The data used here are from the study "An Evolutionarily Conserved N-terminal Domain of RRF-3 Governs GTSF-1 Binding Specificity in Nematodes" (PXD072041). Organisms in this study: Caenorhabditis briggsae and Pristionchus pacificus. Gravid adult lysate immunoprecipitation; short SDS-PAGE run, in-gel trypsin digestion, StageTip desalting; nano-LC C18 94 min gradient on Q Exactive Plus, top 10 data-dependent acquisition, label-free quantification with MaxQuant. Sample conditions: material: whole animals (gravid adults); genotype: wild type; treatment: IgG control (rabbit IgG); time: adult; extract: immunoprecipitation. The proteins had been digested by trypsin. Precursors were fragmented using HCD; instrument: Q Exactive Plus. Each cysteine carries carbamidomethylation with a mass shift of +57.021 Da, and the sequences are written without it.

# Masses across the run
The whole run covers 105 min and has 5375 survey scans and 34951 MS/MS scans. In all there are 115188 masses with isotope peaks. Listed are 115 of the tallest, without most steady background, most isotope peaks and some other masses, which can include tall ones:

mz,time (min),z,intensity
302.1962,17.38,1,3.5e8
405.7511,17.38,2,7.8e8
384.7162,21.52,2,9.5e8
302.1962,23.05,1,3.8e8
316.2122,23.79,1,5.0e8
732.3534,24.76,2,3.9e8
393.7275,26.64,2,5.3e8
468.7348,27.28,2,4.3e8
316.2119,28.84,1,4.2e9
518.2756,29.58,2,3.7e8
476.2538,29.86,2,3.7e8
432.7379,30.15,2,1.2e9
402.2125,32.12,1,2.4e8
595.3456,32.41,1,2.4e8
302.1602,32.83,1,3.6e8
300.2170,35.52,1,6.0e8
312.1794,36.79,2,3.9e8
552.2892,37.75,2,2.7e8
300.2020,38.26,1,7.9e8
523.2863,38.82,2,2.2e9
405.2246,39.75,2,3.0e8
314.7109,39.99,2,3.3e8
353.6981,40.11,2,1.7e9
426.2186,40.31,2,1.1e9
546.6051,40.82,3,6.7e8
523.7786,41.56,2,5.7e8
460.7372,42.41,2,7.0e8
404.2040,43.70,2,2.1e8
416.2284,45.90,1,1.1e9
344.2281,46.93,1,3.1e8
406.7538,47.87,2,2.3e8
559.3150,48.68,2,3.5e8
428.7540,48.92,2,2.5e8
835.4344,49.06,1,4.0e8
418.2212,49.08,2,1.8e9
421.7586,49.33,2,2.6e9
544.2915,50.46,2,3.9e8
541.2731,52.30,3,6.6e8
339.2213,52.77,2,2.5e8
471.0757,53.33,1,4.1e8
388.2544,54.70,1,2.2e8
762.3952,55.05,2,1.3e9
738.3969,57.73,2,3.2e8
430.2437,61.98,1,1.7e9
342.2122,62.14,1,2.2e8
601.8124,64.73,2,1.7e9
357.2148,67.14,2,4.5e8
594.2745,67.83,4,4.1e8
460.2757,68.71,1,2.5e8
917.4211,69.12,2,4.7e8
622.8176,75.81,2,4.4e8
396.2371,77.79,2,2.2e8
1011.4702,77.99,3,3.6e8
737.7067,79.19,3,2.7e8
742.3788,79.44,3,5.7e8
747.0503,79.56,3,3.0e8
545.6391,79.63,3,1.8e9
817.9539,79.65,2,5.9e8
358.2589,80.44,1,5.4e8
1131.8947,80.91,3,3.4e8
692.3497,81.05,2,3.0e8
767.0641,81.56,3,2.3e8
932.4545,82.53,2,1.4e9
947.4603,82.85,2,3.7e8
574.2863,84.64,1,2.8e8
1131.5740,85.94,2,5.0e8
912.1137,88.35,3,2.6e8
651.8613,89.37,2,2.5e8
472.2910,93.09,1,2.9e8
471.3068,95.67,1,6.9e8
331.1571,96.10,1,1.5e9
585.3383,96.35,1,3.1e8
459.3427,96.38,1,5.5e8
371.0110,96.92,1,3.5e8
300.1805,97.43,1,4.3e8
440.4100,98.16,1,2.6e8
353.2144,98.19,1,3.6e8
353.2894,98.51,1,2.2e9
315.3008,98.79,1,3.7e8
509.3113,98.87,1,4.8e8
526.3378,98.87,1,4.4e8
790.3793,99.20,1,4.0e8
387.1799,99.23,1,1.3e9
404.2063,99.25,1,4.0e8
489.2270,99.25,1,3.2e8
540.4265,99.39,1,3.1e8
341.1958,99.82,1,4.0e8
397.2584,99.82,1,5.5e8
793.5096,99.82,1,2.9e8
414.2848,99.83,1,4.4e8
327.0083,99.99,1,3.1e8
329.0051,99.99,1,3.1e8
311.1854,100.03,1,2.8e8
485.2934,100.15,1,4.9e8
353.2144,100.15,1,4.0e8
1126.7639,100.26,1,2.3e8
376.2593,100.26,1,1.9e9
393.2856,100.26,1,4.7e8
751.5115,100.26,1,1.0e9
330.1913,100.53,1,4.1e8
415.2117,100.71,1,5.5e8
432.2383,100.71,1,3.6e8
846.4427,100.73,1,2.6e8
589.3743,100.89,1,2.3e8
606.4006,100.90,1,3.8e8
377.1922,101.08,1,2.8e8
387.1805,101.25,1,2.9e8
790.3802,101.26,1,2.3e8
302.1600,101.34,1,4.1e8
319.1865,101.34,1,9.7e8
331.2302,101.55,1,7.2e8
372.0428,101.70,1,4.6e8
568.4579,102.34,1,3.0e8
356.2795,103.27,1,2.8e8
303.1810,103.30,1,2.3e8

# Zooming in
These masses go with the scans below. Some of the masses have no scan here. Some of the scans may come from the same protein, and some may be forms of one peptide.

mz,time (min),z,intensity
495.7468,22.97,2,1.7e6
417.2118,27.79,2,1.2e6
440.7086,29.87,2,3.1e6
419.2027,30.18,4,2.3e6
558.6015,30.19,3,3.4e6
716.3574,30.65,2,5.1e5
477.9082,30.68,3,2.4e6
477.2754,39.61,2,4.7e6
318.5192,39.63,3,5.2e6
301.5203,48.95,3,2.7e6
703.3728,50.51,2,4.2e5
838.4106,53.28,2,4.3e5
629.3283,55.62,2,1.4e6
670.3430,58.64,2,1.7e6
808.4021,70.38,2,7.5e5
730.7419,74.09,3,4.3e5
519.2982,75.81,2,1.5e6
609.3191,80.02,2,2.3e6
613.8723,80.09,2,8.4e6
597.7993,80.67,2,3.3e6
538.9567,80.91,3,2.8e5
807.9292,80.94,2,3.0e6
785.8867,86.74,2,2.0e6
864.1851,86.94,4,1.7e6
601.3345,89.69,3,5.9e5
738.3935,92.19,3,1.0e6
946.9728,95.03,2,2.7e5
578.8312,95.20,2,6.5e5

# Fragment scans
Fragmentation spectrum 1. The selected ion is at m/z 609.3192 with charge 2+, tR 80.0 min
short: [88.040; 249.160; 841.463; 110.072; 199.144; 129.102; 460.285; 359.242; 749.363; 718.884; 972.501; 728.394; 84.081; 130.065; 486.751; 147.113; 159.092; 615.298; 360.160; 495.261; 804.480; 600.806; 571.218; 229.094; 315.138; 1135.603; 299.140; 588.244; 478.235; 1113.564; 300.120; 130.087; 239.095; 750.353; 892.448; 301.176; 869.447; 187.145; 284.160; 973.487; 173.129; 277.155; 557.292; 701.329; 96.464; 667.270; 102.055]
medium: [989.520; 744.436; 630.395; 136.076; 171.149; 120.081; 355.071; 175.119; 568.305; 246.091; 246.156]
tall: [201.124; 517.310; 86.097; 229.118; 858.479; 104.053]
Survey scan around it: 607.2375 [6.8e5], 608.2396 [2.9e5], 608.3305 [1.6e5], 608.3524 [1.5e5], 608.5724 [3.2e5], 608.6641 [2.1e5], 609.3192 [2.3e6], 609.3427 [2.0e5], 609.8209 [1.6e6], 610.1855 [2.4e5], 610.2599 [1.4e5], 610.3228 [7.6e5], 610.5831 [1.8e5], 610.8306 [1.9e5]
Candidate: DLMNNLGTIAR [very high]
Peak assignments:
mz,ion
86.097,immonium L/I
88.040,a1
104.053,immonium M
175.119,y1
201.124,a2
229.094,internal NN
229.118,b2
246.091,internal MN
246.156,y2
359.242,y3
360.160,b3
460.285,y4
486.751,y9-NH3 2+
495.261,y9 2+
517.310,y5
571.218,b5-NH3
588.244,b5
600.806,precursor-NH3 2+
630.395,y6
701.329,b6
744.436,y7
858.479,y8
989.520,y9

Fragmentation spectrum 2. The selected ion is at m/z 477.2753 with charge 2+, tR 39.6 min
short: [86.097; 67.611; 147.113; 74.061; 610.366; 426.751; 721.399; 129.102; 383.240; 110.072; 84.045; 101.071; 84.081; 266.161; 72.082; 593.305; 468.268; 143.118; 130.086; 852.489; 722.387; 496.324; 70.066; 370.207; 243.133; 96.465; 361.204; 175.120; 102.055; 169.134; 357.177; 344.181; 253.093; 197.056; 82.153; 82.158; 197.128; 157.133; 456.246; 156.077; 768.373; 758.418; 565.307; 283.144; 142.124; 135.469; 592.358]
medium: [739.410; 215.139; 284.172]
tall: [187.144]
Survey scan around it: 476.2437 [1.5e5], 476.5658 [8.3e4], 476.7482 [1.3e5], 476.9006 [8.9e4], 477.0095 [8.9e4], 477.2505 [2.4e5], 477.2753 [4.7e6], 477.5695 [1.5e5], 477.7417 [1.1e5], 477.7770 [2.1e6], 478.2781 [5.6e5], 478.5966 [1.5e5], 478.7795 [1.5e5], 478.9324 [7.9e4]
Candidate: TLENLVHK [very high]
Peak assignments:
mz,ion
72.082,immonium V
74.061,a1
84.045,immonium E-H2O
84.081,immonium K-NH3
86.097,immonium L/I
102.055,immonium E
110.072,immonium H
129.102,y1-H2O
130.086,y1-NH3
147.113,y1
187.144,a2
197.128,b2-H2O
215.139,b2
243.133,internal LE
266.161,y2-H2O
284.172,y2
344.181,b3
357.177,internal LEN
361.204,y6-H2O 2+
370.207,y6 2+
383.240,y3
426.751,y7 2+
456.246,internal ENLV
468.268,precursor-H2O 2+
496.324,y4
610.366,y5
721.399,y6-H2O
722.387,y6-NH3
739.410,y6
852.489,y7

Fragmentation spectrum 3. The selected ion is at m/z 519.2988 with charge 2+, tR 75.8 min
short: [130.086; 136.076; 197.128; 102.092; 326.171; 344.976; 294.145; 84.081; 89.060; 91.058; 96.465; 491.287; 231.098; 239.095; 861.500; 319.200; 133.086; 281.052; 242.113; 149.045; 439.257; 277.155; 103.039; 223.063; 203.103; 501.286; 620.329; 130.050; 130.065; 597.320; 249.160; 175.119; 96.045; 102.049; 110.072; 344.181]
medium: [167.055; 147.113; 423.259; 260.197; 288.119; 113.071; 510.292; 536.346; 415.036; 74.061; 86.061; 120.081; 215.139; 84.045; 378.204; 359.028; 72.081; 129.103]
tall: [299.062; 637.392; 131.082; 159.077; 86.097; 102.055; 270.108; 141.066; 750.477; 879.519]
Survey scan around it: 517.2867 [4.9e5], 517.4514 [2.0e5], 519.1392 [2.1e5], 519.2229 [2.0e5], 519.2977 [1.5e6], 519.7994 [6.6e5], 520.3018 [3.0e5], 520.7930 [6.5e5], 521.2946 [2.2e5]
Candidate: GTEITLYLK [very high]
Peak assignments:
mz,ion
74.061,immonium T
84.045,immonium E-H2O
84.081,immonium K-NH3
86.097,immonium L/I
102.055,immonium E
129.103,y1-H2O
130.086,y1-NH3
131.082,a2
136.076,immonium Y
141.066,b2-H2O
147.113,y1
159.077,b2
197.128,internal IT-H2O
203.103,internal TE-CO
215.139,internal IT
231.098,internal TE
249.160,internal LY-CO
260.197,y2
270.108,b3-H2O
277.155,internal LY
288.119,b3
319.200,y5 2+
326.171,internal TEI-H2O
344.181,internal TEI
378.204,internal TLY
423.259,y3
491.287,internal ITLY
510.292,precursor-H2O 2+
536.346,y4
597.320,b6-H2O
637.392,y5
750.477,y6
879.519,y7

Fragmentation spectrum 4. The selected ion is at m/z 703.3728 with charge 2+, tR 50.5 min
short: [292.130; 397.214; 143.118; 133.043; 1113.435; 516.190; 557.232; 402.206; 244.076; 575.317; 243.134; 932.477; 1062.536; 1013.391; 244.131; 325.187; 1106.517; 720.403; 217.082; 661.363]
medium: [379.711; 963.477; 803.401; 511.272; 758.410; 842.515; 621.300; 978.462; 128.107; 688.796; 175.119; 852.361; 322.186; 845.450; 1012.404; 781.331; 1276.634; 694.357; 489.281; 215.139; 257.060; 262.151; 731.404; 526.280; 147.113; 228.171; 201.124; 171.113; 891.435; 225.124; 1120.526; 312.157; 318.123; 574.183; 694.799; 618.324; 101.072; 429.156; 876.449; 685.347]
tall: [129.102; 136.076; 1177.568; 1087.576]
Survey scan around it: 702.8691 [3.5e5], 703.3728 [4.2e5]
Candidate: KVDVSSVDEAVTR picked at isotope +1 [very high]
Peak assignments:
mz,ion
175.119,y1
228.171,b2
325.187,b3-H2O
575.317,y5
694.357,precursor-NH3 2+
876.449,y8
963.477,y9
1062.536,y10
1177.568,y11
1276.634,y12

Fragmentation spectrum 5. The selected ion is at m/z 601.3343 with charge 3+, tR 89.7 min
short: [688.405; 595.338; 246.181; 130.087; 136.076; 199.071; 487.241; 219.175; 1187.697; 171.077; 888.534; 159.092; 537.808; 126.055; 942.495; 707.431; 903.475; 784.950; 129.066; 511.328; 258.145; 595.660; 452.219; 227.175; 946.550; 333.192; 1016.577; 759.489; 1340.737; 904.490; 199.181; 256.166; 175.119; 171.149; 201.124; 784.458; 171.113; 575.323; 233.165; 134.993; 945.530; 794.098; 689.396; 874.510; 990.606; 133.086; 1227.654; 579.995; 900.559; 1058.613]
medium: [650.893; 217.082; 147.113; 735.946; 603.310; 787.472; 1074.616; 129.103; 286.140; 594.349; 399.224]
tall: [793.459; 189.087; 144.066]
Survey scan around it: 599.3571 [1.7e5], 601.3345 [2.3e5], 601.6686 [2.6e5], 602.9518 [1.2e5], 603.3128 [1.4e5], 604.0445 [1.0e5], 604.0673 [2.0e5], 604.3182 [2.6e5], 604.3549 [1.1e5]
Candidate: DTN[+0.9840]GILLWERPFIVK [high]
Peak assignments:
mz,ion
129.103,y1-H2O
130.087,y1-NH3
147.113,y1
159.092,immonium W
171.113,internal GI
189.087,a2
199.071,b2-H2O
199.181,internal IL-CO
217.082,b2
227.175,internal IL
246.181,y2
286.140,internal N[+0.9840]GI
399.224,internal N[+0.9840]GIL
537.808,y8 2+
594.349,y9 2+
595.338,precursor-H2O 3+
595.660,precursor-NH3 3+
650.893,y10 2+
707.431,y11 2+
735.946,y12 2+
759.489,y6
784.458,y13-H2O 2+
784.950,y13-NH3 2+
793.459,y13 2+
888.534,y7
1074.616,y8
1187.697,y9

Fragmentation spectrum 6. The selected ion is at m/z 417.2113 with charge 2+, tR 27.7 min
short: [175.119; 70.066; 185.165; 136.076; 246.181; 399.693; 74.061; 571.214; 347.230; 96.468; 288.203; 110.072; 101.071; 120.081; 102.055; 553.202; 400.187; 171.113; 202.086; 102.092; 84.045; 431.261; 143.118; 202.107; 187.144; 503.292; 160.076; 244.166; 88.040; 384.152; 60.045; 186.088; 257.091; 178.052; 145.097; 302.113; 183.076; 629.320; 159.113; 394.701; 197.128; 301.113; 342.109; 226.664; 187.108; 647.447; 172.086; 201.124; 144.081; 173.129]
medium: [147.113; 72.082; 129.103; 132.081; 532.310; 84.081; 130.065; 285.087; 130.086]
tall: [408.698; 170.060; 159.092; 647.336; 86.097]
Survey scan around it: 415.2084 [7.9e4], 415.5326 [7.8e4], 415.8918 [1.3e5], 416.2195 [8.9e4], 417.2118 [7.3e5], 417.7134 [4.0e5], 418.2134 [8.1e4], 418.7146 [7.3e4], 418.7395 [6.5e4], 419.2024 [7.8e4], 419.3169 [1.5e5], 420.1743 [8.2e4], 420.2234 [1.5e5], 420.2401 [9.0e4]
Candidate: WDGQTVK [high]
Peak assignments:
mz,ion
72.082,immonium V
74.061,immonium T
84.045,immonium Q-NH3
84.081,immonium K-NH3
88.040,immonium D
101.071,immonium Q
129.103,y1-H2O
130.086,y1-NH3
147.113,y1
159.092,immonium W
173.129,internal TV-CO
186.088,internal GQ
201.124,internal TV
246.181,y2
301.113,internal DGQ
302.113,b2
347.230,y3
408.698,precursor-NH3 2+
532.310,y5
571.214,b5-NH3
629.320,y6-H2O
647.336,y6

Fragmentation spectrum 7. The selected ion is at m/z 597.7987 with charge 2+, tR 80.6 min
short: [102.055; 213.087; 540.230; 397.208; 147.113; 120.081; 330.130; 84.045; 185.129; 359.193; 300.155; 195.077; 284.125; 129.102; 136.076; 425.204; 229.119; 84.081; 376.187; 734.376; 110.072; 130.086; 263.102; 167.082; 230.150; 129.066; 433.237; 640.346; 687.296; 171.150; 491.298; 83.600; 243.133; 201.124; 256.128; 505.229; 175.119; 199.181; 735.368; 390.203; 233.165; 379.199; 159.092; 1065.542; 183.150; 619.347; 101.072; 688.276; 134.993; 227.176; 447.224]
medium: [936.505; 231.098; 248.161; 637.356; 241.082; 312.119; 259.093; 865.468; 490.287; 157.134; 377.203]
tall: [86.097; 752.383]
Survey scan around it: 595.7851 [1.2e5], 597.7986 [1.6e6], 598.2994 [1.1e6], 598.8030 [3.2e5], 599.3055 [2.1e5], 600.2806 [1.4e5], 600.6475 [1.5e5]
Candidate: EEALDFLETK [very high]
Peak assignments:
mz,ion
84.045,immonium E-H2O
84.081,immonium K-NH3
86.097,immonium L/I
102.055,a1
120.081,immonium F
129.102,y1-H2O
130.086,y1-NH3
147.113,y1
157.134,internal AL-CO
185.129,internal AL
201.124,internal LD-CO
229.119,internal LD
230.150,y2-H2O
231.098,a2
241.082,b2-H2O
243.133,internal LE
248.161,y2
259.093,b2
263.102,internal DF
300.155,internal ALD
312.119,b3-H2O
330.130,b3
359.193,y3-H2O
376.187,internal LDF
377.203,y3
390.203,internal FLE
425.204,b4-H2O
433.237,y7 2+
447.224,internal ALDF
490.287,y4
505.229,internal DFLE
540.230,b5-H2O
619.347,y5-H2O
637.356,y5
687.296,b6-H2O
734.376,y6-H2O
752.383,y6
865.468,y7
936.505,y8
1065.542,y9

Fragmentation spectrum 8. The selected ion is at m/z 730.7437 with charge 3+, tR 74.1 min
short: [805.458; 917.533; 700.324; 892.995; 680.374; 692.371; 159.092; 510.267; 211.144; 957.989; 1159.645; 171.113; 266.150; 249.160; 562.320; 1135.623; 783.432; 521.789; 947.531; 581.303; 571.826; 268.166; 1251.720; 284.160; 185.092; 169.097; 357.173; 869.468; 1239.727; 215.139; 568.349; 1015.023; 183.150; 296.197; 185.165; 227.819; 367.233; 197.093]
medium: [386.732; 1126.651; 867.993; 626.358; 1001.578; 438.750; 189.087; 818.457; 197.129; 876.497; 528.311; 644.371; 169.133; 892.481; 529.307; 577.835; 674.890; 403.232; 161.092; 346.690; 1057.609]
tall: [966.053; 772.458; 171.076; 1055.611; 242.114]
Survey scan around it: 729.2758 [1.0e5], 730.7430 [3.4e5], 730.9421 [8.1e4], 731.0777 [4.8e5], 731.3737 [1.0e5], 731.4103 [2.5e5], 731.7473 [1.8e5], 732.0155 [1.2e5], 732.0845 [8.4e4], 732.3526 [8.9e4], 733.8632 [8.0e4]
Candidate: STAPVVASTHIAPSVPLTSQVK [very high]
Peak assignments:
mz,ion
161.092,a2
169.097,internal AP
169.133,internal PV-CO
171.076,b2-H2O
171.113,internal VA
183.150,internal PL-CO
185.092,internal PS
189.087,b2
197.129,internal PV
211.144,internal PL
215.139,internal LT
242.114,b3-H2O
266.150,internal PSV-H2O
268.166,internal APV
284.160,internal PSV
296.197,internal PVV
357.173,b4
367.233,internal APVV
386.732,y7 2+
528.311,y10 2+
562.320,y5
626.358,b7
644.371,y19 3+
772.458,y7
818.457,y16 2+
867.993,y17 2+
917.533,y18 2+
966.053,y19 2+
1001.578,y20 2+
1055.611,y10
1126.651,y11
1135.623,b12
1239.727,y12

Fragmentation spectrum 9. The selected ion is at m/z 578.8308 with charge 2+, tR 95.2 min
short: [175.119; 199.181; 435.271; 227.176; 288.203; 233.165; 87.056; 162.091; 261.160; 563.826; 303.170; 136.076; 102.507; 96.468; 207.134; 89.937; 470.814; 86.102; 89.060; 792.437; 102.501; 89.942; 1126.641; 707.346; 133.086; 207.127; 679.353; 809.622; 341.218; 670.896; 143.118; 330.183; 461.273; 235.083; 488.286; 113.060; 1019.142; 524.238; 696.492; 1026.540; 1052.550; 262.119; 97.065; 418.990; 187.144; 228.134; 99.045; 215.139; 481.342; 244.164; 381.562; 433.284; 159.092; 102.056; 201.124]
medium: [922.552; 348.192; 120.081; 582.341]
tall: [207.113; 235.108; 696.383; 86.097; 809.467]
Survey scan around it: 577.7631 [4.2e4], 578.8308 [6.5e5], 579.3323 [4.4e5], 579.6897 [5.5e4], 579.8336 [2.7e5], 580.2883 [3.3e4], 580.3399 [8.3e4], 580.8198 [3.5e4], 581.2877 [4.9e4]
Candidate: SFLLNFFLR [very high]
Peak assignments:
mz,ion
86.097,immonium L/I
87.056,immonium N
120.081,immonium F
175.119,y1
199.181,internal LL-CO
207.113,a2
227.176,internal LL
228.134,internal LN
233.165,internal FL-CO
235.108,b2
261.160,internal FL
262.119,internal NF
288.203,y2
330.183,b3-H2O
341.218,internal LLN
348.192,b3
433.284,a4
435.271,y3
461.273,b4
488.286,internal FLLN
582.341,y4
679.353,y5-NH3
696.383,y5
792.437,y6-NH3
809.467,y6
922.552,y7

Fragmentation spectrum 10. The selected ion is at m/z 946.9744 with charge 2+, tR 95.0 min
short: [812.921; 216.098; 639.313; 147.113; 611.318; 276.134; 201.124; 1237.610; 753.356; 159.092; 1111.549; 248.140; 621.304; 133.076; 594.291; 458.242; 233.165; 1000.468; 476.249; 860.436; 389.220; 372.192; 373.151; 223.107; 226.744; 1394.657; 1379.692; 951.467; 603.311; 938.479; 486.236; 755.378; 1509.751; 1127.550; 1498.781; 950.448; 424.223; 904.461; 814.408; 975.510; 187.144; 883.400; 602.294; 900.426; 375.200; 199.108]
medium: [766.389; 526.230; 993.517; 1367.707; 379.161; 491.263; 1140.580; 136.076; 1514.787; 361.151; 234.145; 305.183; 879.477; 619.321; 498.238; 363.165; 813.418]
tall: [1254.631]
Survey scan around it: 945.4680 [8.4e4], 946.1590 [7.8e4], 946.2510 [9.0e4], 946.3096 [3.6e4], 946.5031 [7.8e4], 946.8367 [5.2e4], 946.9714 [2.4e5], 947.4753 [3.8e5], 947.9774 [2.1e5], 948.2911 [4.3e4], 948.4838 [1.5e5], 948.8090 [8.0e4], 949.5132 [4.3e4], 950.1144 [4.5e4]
Candidate: YSQFINFNIFQWASK [very high]
Peak assignments:
mz,ion
136.076,immonium Y
147.113,y1
159.092,immonium W
216.098,internal SQ
223.107,a2
234.145,y2
248.140,internal QF-CO
276.134,internal QF
305.183,y3
361.151,b3-H2O
363.165,internal SQF
375.200,internal FIN
379.161,b3
389.220,internal QFI
476.249,internal SQFI
491.263,y4
498.238,a4
526.230,b4
602.294,y5-NH3
611.318,a5
619.321,y5
621.304,b5-H2O
639.313,b5
753.356,b6
766.389,y6
812.921,y13-H2O 2+
813.418,y13-NH3 2+
879.477,y7
883.400,b7-NH3
900.426,b7
975.510,y8-H2O
993.517,y8
1127.550,b9
1140.580,y9
1237.610,y10-NH3
1254.631,y10
1367.707,y11
1514.787,y12

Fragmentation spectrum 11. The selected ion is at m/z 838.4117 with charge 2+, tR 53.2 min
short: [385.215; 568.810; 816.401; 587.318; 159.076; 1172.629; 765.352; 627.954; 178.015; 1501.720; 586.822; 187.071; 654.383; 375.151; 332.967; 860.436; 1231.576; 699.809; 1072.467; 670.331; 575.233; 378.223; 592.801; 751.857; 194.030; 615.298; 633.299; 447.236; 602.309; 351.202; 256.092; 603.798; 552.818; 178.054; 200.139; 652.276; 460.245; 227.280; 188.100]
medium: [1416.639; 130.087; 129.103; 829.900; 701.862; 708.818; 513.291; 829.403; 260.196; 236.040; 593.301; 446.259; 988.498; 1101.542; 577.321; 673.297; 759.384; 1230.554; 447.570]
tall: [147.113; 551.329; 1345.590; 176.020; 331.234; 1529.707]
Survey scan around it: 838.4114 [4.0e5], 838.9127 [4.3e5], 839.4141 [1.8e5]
Candidate: GTDTEAIQREEDAIK [very high]
Peak assignments:
mz,ion
129.103,y1-H2O
130.087,y1-NH3
147.113,y1
159.076,b2
187.071,internal DA
256.092,b3-H2O
260.196,y2
331.234,y3
375.151,b4
446.259,y4
575.233,b6
586.822,y10 2+
587.318,y10 2+ iso1
673.297,b12 2+
699.809,b13-H2O 2+
701.862,y12 2+
708.818,b13 2+
759.384,y13 2+
765.352,b14 2+
829.403,precursor-H2O 2+
829.900,precursor-NH3 2+
860.436,y7
988.498,y8
1172.629,y10
1230.554,b11
1345.590,b12
1416.639,b13
1501.720,a14
1529.707,b14

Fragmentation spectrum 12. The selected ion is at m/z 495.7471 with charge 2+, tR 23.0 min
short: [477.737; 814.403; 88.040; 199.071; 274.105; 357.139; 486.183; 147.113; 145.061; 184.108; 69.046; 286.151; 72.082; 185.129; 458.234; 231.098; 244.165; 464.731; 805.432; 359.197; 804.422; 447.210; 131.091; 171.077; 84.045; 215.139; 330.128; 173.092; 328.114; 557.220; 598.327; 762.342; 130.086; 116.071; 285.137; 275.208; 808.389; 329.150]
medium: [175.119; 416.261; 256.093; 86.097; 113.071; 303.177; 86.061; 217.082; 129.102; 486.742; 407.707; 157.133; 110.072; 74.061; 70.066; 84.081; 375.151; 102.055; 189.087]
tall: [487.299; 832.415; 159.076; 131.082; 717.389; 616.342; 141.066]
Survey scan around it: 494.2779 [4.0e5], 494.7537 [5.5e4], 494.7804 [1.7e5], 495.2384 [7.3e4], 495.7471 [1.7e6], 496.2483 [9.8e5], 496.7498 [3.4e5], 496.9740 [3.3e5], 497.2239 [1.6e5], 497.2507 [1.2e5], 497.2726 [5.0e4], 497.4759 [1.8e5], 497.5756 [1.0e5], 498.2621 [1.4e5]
Relative to scan 11, the neutral mass is about 685.33 Da lighter. Shared peaks include scan 11's b2 and b4. Shifted by that mass, divided by the ion's charge: that scan's y8 to 303.177 (y2 here), y10 to 487.299 (y4 here), y12 2+ to 359.197 (y6 2+ here).
Candidate: GTDTEAIQR [very high]
Peak assignments:
mz,ion
74.061,immonium T
84.045,immonium E-H2O
86.097,immonium L/I
88.040,immonium D
102.055,immonium E
131.082,a2
141.066,b2-H2O
157.133,internal AI-CO
159.076,b2
175.119,y1
185.129,internal AI
189.087,internal TD-CO
199.071,internal TD-H2O
217.082,internal TD
231.098,internal TE
256.093,b3-H2O
274.105,b3
286.151,y2-NH3
303.177,y2
357.139,b4-H2O
359.197,y6 2+
375.151,b4
407.707,y7-H2O 2+
416.261,y3
458.234,y8-H2O 2+
486.183,b5-H2O
486.742,precursor-H2O 2+
487.299,y4
557.220,b6-H2O
598.327,y5-H2O
616.342,y5
717.389,y6
814.403,y7-H2O
832.415,y7

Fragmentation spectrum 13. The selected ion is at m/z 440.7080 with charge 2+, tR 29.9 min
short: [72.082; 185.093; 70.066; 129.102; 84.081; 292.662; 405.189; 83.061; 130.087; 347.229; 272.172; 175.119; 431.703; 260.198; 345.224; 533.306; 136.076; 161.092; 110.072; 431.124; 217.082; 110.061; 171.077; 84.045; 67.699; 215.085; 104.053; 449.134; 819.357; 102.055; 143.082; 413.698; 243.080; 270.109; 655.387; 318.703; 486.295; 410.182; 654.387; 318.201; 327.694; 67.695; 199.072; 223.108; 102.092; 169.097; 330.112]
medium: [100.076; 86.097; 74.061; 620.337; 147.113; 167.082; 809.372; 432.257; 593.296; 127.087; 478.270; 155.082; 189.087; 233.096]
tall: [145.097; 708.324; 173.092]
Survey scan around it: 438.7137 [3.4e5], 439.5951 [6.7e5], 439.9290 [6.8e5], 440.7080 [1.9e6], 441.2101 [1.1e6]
Candidate: ATDDMSIK [very high]
Peak assignments:
mz,ion
74.061,immonium T
84.081,immonium K-NH3
86.097,immonium L/I
104.053,immonium M
129.102,y1-H2O
130.087,y1-NH3
145.097,a2
147.113,y1
155.082,b2-H2O
173.092,b2
189.087,internal TD-CO
199.072,internal TD-H2O
217.082,internal TD
260.198,y2
270.109,b3-H2O
347.229,y3
405.189,y7 2+
431.703,precursor-H2O 2+
449.134,internal DDMS
478.270,y4
593.296,y5
708.324,y6
809.372,y7

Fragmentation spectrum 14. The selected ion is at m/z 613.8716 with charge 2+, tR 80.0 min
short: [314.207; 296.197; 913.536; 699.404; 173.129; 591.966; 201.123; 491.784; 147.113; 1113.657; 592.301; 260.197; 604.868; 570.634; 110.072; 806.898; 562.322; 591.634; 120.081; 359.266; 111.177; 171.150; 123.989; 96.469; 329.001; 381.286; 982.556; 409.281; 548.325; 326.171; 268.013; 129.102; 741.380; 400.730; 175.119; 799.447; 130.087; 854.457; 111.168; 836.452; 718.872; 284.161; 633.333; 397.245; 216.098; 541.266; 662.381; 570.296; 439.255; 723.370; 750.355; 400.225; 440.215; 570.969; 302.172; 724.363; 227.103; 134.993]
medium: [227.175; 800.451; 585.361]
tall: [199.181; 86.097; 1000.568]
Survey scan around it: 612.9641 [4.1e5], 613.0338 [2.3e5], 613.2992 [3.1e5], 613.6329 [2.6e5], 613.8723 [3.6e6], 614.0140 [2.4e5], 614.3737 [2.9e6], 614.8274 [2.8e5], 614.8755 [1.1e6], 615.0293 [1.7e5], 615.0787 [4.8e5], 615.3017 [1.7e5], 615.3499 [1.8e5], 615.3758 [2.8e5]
Candidate: LLSLTNPEVLK [very high]
Peak assignments:
mz,ion
86.097,immonium L/I
129.102,y1-H2O
130.087,y1-NH3
147.113,y1
173.129,internal LS-CO
199.181,a2
201.123,internal LS
216.098,internal TN
227.103,internal PE
227.175,b2
260.197,y2
284.161,internal SLT-H2O
296.197,b3-H2O
302.172,internal SLT
314.207,b3
326.171,internal PEV
359.266,y3
400.730,y7 2+
409.281,b4-H2O
439.255,internal PEVL
440.215,internal NPEV
491.784,y9-H2O 2+
548.325,y10-H2O 2+
585.361,y5
604.868,precursor-H2O 2+
699.404,y6
800.451,y7
913.536,y8
982.556,y9-H2O
1000.568,y9
1113.657,y10

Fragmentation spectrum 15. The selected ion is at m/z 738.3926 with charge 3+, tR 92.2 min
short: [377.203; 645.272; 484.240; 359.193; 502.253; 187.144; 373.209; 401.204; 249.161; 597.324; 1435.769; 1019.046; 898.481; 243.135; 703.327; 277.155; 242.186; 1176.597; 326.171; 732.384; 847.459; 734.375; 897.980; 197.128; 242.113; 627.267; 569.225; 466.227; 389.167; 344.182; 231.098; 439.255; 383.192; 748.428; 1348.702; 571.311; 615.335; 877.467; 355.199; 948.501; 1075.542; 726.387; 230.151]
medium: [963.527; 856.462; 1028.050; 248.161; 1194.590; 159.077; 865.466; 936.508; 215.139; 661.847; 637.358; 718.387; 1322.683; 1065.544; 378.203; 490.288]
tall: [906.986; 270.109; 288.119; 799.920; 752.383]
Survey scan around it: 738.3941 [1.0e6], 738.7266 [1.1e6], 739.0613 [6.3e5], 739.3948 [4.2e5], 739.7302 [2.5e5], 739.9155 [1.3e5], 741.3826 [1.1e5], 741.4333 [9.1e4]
Compared with scan 7, this peptide measures about 1018.57 Da heavier. The peaks in common include that scan's y2, y3, y4, y5, y6, y7, y8 and y9. Moved by the same mass: that scan's b3 to 1348.702 (b12 here).
Candidate: GTEITLYLKEEALDFLETK [very high]
Peak assignments:
mz,ion
159.077,b2
187.144,internal IT-CO
197.128,internal IT-H2O
215.139,internal IT
230.151,y2-H2O
231.098,internal TE
242.186,internal LK
243.135,internal EI
248.161,y2
249.161,internal LY-CO
270.109,b3-H2O
277.155,internal LY
288.119,b3
326.171,internal TEI-H2O
344.182,internal TEI
359.193,y3-H2O
373.209,a4
377.203,y3
378.203,internal TLY
383.192,b4-H2O
401.204,b4
484.240,b5-H2O
490.288,y4
502.253,b5
597.324,b6-H2O
615.335,b6
637.358,y5
661.847,y11 2+
718.387,y12 2+
732.384,precursor-H2O 3+
734.375,y6-H2O
752.383,y6
799.920,y13 2+
847.459,y7-H2O
856.462,y14 2+
865.466,y7
897.980,y15-H2O 2+
898.481,y15-NH3 2+
906.986,y15 2+
936.508,y8
963.527,y16 2+
1019.046,y17-H2O 2+
1028.050,y17 2+
1065.544,y9
1194.590,y10
1322.683,y11
1348.702,b12
1435.769,y12

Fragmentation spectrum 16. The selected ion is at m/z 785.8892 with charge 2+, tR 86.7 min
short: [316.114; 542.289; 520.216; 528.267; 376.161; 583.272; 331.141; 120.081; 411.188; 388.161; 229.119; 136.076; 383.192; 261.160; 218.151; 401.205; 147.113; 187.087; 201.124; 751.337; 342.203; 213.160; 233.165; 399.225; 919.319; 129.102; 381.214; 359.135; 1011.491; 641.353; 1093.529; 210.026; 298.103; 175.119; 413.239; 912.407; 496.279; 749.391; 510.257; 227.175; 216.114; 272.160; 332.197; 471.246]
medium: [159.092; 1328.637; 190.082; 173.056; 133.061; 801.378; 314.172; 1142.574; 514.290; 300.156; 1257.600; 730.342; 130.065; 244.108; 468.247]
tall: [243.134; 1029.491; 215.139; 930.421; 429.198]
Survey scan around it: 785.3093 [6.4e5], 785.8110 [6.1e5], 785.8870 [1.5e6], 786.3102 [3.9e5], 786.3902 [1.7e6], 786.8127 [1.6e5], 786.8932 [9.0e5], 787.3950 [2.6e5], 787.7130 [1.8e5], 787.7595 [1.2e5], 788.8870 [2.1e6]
Candidate: LEADIVEAFDSYAK [very high]
Peak assignments:
mz,ion
120.081,immonium F
129.102,y1-H2O
136.076,immonium Y
147.113,y1
201.124,y2-NH3
213.160,internal IV
215.139,a2
218.151,y2
229.119,internal DI
243.134,b2
298.103,internal EAD-H2O
300.156,internal ADI
314.172,b3
316.114,internal EAD
342.203,internal IVE
381.214,y3
399.225,internal ADIV
401.205,a4
411.188,b4-H2O
413.239,internal IVEA
429.198,b4
468.247,y4
583.272,y5
641.353,b6
730.342,y6
801.378,y7
912.407,y8-H2O
930.421,y8
1029.491,y9
1142.574,y10
1257.600,y11
1328.637,y12

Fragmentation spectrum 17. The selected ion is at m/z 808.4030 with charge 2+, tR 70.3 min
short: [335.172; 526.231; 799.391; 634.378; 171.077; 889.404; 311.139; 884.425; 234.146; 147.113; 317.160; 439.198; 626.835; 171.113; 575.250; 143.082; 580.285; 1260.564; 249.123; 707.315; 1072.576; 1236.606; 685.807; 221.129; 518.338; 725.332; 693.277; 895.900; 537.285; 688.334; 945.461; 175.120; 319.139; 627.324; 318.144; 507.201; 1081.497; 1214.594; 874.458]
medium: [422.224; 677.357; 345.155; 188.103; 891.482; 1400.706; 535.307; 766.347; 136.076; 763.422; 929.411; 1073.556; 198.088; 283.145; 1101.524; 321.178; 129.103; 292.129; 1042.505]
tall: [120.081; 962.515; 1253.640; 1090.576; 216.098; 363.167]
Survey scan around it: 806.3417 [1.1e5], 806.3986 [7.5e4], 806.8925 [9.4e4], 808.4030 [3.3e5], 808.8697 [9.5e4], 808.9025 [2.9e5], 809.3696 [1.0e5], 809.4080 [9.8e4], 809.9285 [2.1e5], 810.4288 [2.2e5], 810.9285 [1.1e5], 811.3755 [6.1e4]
Candidate: NTFYQAQEVITSSK [very high]
Peak assignments:
mz,ion
120.081,immonium F
129.103,y1-H2O
136.076,immonium Y
147.113,y1
188.103,a2
198.088,b2-H2O
216.098,b2
221.129,internal TF-CO
234.146,y2
249.123,internal TF
283.145,internal FY-CO
292.129,internal YQ
311.139,internal FY
321.178,y3
335.172,a3
345.155,b3-H2O
363.167,b3
422.224,y4
439.198,internal FYQ
526.231,b4
535.307,y5
627.324,y11 2+
634.378,y6
707.315,b6-H2O
725.332,b6
763.422,y7
799.391,precursor-H2O 2+
874.458,y8-NH3
891.482,y8
962.515,y9
1073.556,y10-NH3
1081.497,b9
1090.576,y10
1236.606,y11-NH3
1253.640,y11
1400.706,y12

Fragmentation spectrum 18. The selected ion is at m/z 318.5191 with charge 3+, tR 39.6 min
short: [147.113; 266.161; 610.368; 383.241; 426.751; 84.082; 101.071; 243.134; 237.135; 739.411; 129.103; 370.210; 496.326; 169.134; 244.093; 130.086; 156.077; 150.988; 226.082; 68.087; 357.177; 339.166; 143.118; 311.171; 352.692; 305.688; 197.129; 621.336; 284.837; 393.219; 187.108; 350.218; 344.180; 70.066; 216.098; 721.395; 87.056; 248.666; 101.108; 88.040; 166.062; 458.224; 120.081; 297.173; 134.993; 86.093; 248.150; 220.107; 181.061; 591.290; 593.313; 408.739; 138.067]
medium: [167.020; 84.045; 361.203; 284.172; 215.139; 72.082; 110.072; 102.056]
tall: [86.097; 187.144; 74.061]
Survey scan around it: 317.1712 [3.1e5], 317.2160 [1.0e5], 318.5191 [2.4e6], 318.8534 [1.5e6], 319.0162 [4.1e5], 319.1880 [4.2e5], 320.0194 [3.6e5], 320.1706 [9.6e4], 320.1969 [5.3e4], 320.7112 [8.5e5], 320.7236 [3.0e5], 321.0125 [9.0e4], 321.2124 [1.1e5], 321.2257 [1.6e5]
The same neutral mass as scan 2, in a different charge state and at about the same time. Recurring here: scan 2's y1, y2, y3, y4, y5, y6, y6 2+ and y7 2+.
Candidate: TLENLVHK [very high]
Peak assignments:
mz,ion
72.082,immonium V
74.061,y1 2+
84.045,immonium E-H2O
84.082,immonium K-NH3
86.097,immonium L/I
87.056,immonium N
101.108,immonium K
102.056,immonium E
110.072,immonium H
129.103,y1-H2O
130.086,y1-NH3
147.113,y1
187.144,a2
197.129,b2-H2O
215.139,b2
216.098,internal EN-CO
226.082,internal EN-H2O
237.135,internal VH
243.134,internal LE
244.093,internal EN
248.666,y4 2+
266.161,y2-H2O
284.172,y2
284.837,y7 3+
297.173,y5-NH3 2+
305.688,y5 2+
339.166,internal LEN-H2O
344.180,b3
350.218,internal LVH
357.177,internal LEN
361.203,y6-H2O 2+
370.210,y6 2+
383.241,y3
426.751,y7 2+
458.224,b4
496.326,y4
610.368,y5
721.395,y6-H2O
739.411,y6

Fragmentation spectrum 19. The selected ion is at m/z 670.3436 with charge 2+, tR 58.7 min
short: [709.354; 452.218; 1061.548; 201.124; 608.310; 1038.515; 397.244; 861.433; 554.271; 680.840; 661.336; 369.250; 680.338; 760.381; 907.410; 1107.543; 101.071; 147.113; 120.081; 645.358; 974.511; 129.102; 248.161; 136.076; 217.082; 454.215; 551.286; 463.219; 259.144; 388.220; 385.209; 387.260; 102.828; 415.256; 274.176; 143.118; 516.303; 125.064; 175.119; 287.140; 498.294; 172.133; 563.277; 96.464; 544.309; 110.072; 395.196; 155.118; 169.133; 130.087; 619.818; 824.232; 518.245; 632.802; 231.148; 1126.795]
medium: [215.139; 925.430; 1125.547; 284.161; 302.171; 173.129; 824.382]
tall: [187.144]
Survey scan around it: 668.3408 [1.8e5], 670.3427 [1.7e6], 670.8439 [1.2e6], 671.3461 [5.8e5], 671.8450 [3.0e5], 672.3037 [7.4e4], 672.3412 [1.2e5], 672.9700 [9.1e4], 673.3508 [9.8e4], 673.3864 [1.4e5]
Candidate: TLSITDTGVGM[+15.9949]TK [very high]
Peak assignments:
mz,ion
129.102,y1-H2O
130.087,y1-NH3
147.113,y1
173.129,internal LS-CO
187.144,a2
201.124,internal LS
215.139,b2
217.082,internal TD
248.161,y2
274.176,a3
284.161,b3-H2O
302.171,b3
387.260,a4
388.220,y4-CH4SO
395.196,y3
397.244,b4-H2O
415.256,b4
452.218,y4
454.215,y9-H2O 2+
463.219,y9 2+
498.294,b5-H2O
516.303,b5
544.309,y6-CH4SO
551.286,y5
554.271,y11-H2O 2+
563.277,y11 2+
608.310,y6
619.818,y12 2+
645.358,y7-CH4SO
661.336,precursor-H2O 2+
709.354,y7
760.381,y8-CH4SO
824.382,y8
861.433,y9-CH4SO
925.430,y9
974.511,y10-CH4SO
1038.515,y10
1061.548,y11-CH4SO
1107.543,y11-H2O
1125.547,y11

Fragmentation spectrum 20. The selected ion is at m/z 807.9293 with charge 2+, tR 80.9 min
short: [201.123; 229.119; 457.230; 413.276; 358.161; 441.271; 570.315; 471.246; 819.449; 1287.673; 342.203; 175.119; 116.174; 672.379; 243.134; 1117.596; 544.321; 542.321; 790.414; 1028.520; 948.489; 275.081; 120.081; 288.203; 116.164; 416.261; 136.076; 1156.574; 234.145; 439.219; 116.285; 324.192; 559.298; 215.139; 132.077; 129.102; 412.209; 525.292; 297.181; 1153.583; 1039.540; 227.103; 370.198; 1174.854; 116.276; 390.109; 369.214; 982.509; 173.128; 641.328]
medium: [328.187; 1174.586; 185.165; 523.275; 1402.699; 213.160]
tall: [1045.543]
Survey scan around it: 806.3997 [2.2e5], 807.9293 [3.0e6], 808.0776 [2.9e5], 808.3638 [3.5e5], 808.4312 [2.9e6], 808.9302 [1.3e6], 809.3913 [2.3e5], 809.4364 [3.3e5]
Candidate: VIDIEPEFQQQLR [very high]
Peak assignments:
mz,ion
120.081,immonium F
175.119,y1
185.165,a2
201.123,internal ID-CO
213.160,b2
215.139,internal IE-CO
227.103,internal EP
229.119,internal ID
243.134,internal IE
288.203,y2
328.187,b3
342.203,internal IDI
358.161,internal DIE
413.276,a4
416.261,y3
441.271,b4
471.246,internal IDIE
523.275,y8 2+
542.321,a5
544.321,y4
570.315,b5
672.379,y5
819.449,y6
948.489,y7
1028.520,y8-NH3
1045.543,y8
1156.574,y9-H2O
1174.586,y9
1287.673,y10
1402.699,y11

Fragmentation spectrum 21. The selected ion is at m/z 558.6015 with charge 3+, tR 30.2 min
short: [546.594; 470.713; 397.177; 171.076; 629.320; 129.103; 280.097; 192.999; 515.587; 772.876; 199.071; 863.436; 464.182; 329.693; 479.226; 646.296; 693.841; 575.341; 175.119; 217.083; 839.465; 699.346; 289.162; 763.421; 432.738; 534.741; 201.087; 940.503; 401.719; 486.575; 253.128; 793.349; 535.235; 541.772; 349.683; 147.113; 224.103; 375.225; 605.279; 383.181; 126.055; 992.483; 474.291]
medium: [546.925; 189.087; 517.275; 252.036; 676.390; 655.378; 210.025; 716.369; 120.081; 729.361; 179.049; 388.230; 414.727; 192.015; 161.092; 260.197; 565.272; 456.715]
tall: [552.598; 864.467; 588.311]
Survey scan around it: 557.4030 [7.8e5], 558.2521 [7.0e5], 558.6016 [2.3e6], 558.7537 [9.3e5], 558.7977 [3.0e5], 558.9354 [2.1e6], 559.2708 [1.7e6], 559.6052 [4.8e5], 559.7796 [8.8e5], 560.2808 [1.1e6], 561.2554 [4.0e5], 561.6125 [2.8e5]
Candidate: ESAEKHEFQAEVNR [very high]
Peak assignments:
mz,ion
120.081,immonium F
175.119,y1
189.087,a2
199.071,b2-H2O
201.087,internal AE
217.083,b2
289.162,y2
349.683,y6-H2O 2+
388.230,y3
397.177,b7-H2O 2+
470.713,b8-H2O 2+
486.575,y12 3+
515.587,y13 3+
517.275,y4
534.741,b9-H2O 2+
535.235,b9-NH3 2+
552.598,precursor-H2O 3+
565.272,y9 2+
588.311,y5
629.320,y10 2+
693.841,y11 2+
699.346,y6-NH3
716.369,y6
729.361,y12 2+
772.876,y13 2+
793.349,b7-H2O
863.436,y7
992.483,y8

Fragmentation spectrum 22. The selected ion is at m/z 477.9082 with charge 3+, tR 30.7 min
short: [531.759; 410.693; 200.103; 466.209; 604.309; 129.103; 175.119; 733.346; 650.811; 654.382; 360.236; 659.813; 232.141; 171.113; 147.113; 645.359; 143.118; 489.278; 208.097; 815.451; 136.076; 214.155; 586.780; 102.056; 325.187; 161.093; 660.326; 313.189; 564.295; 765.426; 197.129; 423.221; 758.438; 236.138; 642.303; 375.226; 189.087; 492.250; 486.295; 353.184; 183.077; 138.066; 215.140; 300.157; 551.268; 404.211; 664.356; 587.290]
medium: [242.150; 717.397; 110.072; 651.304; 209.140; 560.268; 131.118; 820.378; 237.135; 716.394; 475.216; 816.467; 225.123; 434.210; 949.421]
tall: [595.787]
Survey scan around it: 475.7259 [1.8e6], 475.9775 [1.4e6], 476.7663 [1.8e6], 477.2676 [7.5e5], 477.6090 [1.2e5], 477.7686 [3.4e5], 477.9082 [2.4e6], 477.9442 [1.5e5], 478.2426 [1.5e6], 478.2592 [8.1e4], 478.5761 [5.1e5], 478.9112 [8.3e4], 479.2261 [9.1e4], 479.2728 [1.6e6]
Candidate: LQAGLESEDEKGR [very high]
Peak assignments:
mz,ion
102.056,immonium E
143.118,internal GL-CO
171.113,internal GL
175.119,y1
200.103,internal QA
214.155,a2
225.123,b2-NH3
232.141,y2
236.138,y4-H2O 2+
242.150,b2
300.157,internal GLE
313.189,b3
353.184,b4-NH3
360.236,y3
410.693,y7 2+
466.209,y8-H2O 2+
475.216,y8 2+
489.278,y4
531.759,y9 2+
551.268,y10-H2O 2+
560.268,y10 2+
586.780,y11-H2O 2+
595.787,y11 2+
604.309,y5
650.811,y12-H2O 2+
651.304,y12-NH3 2+
659.813,y12 2+
733.346,y6
820.378,y7
949.421,y8

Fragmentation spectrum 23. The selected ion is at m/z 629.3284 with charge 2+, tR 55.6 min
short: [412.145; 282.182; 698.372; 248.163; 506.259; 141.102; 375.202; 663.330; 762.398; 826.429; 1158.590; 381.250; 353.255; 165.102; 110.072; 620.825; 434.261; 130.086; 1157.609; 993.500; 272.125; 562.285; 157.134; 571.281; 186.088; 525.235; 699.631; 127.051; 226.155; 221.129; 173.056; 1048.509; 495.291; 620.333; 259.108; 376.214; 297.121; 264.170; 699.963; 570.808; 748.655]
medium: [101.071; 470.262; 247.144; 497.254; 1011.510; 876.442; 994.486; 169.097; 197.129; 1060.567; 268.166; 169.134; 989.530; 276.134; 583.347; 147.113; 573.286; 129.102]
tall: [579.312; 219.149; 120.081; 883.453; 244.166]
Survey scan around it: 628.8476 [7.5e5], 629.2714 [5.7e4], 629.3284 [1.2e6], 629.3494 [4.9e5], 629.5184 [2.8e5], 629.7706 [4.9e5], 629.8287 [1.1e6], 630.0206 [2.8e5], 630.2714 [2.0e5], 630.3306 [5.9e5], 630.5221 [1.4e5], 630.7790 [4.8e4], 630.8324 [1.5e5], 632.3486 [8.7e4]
Candidate: VFQGQDLPEPK [very high]
Peak assignments:
mz,ion
101.071,immonium Q
120.081,immonium F
129.102,y1-H2O
130.086,y1-NH3
147.113,y1
186.088,internal QG
219.149,a2
226.155,y2-H2O
244.166,y2
247.144,b2
276.134,internal FQ
375.202,b3
470.262,y4
497.254,y9-H2O 2+
506.259,y9 2+
571.281,y10-NH3 2+
583.347,y5
698.372,y6
826.429,y7
883.453,y8
993.500,y9-H2O
994.486,y9-NH3
1011.510,y9
1158.590,y10

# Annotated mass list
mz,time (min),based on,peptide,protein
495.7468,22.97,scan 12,GTDTEAIQR,Histidine kinase/HSP90-like ATPase domain-containing protein (A0A8R1UBC7)
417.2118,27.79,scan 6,WDGQTVK,Signal peptidase complex subunit 2 (A0A8R1V2S9)
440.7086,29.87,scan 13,ATDDMSIK,Histidine kinase/HSP90-like ATPase domain-containing protein (A0A8R1UBC7)
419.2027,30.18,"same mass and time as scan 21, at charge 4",ESAEKHEFQAEVNR,Histidine kinase/HSP90-like ATPase domain-containing protein (A0A8R1UBC7)
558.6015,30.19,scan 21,ESAEKHEFQAEVNR,Histidine kinase/HSP90-like ATPase domain-containing protein (A0A8R1UBC7)
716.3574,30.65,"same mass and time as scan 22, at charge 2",LQAGLESEDEKGR,Atln-1 (A0A2A6CAL3)
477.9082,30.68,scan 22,LQAGLESEDEKGR,Atln-1 (A0A2A6CAL3)
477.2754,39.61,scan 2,TLENLVHK,Histidine kinase/HSP90-like ATPase domain-containing protein (A0A8R1UBC7)
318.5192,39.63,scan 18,TLENLVHK,Histidine kinase/HSP90-like ATPase domain-containing protein (A0A8R1UBC7)
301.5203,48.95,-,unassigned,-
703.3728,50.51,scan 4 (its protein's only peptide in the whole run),KVDVSSVDEAVTR picked at isotope +1,Uncharacterized protein (A0A454Y5E5) (rests on one peptide)
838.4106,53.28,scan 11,GTDTEAIQREEDAIK,Histidine kinase/HSP90-like ATPase domain-containing protein (A0A8R1UBC7)
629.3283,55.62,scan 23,VFQGQDLPEPK,Atln-1 (A0A2A6CAL3)
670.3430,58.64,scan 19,TLSITDTGVGM[+15.9949]TK,Histidine kinase/HSP90-like ATPase domain-containing protein (A0A8R1UBC7)
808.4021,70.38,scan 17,NTFYQAQEVITSSK,Signal peptidase complex subunit 2 (A0A8R1V2S9)
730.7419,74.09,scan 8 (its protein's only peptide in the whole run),STAPVVASTHIAPSVPLTSQVK,Uncharacterized protein (A0A454Y5E5) (rests on one peptide)
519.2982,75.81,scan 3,GTEITLYLK,Histidine kinase/HSP90-like ATPase domain-containing protein (A0A8R1UBC7)
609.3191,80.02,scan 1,DLMNNLGTIAR,Histidine kinase/HSP90-like ATPase domain-containing protein (A0A8R1UBC7)
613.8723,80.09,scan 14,LLSLTNPEVLK,Histidine kinase/HSP90-like ATPase domain-containing protein (A0A8R1UBC7)
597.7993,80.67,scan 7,EEALDFLETK,Histidine kinase/HSP90-like ATPase domain-containing protein (A0A8R1UBC7)
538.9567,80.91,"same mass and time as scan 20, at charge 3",VIDIEPEFQQQLR,Atln-1 (A0A2A6CAL3)
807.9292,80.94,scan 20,VIDIEPEFQQQLR,Atln-1 (A0A2A6CAL3)
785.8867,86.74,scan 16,LEADIVEAFDSYAK,Atln-1 (A0A2A6CAL3)
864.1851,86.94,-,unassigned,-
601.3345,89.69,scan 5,DTN[+0.9840]GILLWERPFIVK,Atln-1 (A0A2A6CAL3)
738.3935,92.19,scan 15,GTEITLYLKEEALDFLETK,Histidine kinase/HSP90-like ATPase domain-containing protein (A0A8R1UBC7)
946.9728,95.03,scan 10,YSQFINFNIFQWASK,Histidine kinase/HSP90-like ATPase domain-containing protein (A0A8R1UBC7)
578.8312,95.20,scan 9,SFLLNFFLR,Atln-1 (A0A2A6CAL3)

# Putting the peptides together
- Scans 1, 2, 3, 7, 10, 11, 12, 13, 14, 15, 18, 19 and 21: 12 peptides of Histidine kinase/HSP90-like ATPase domain-containing protein (WBGene00106324, A0A8R1UBC7, Pristionchus pacificus). These scans cover residues 40-54, 68-81, 114-132, 141-153, 155-165 and 241-282 of its 771 residues.
- Scans 4 and 8: 2 peptides of Uncharacterized protein (WBGene00274064, A0A454Y5E5, Pristionchus pacificus). These scans cover residues 89-110 and 125-137 of its 387 residues.
- Scans 5, 9, 16, 20, 22 and 23: 6 peptides of Atln-1 (WBGene00095978, A0A2A6CAL3, Pristionchus pacificus). These scans cover residues 570-582, 665-673, 707-721, 846-858, 895-905 and 981-994 of its 1106 residues.
- Scans 6 and 17: 2 peptides of Signal peptidase complex subunit 2 (WBGene00304313, A0A8R1V2S9, Pristionchus pacificus). These scans cover residues 16-22 and 103-116 of its 185 residues.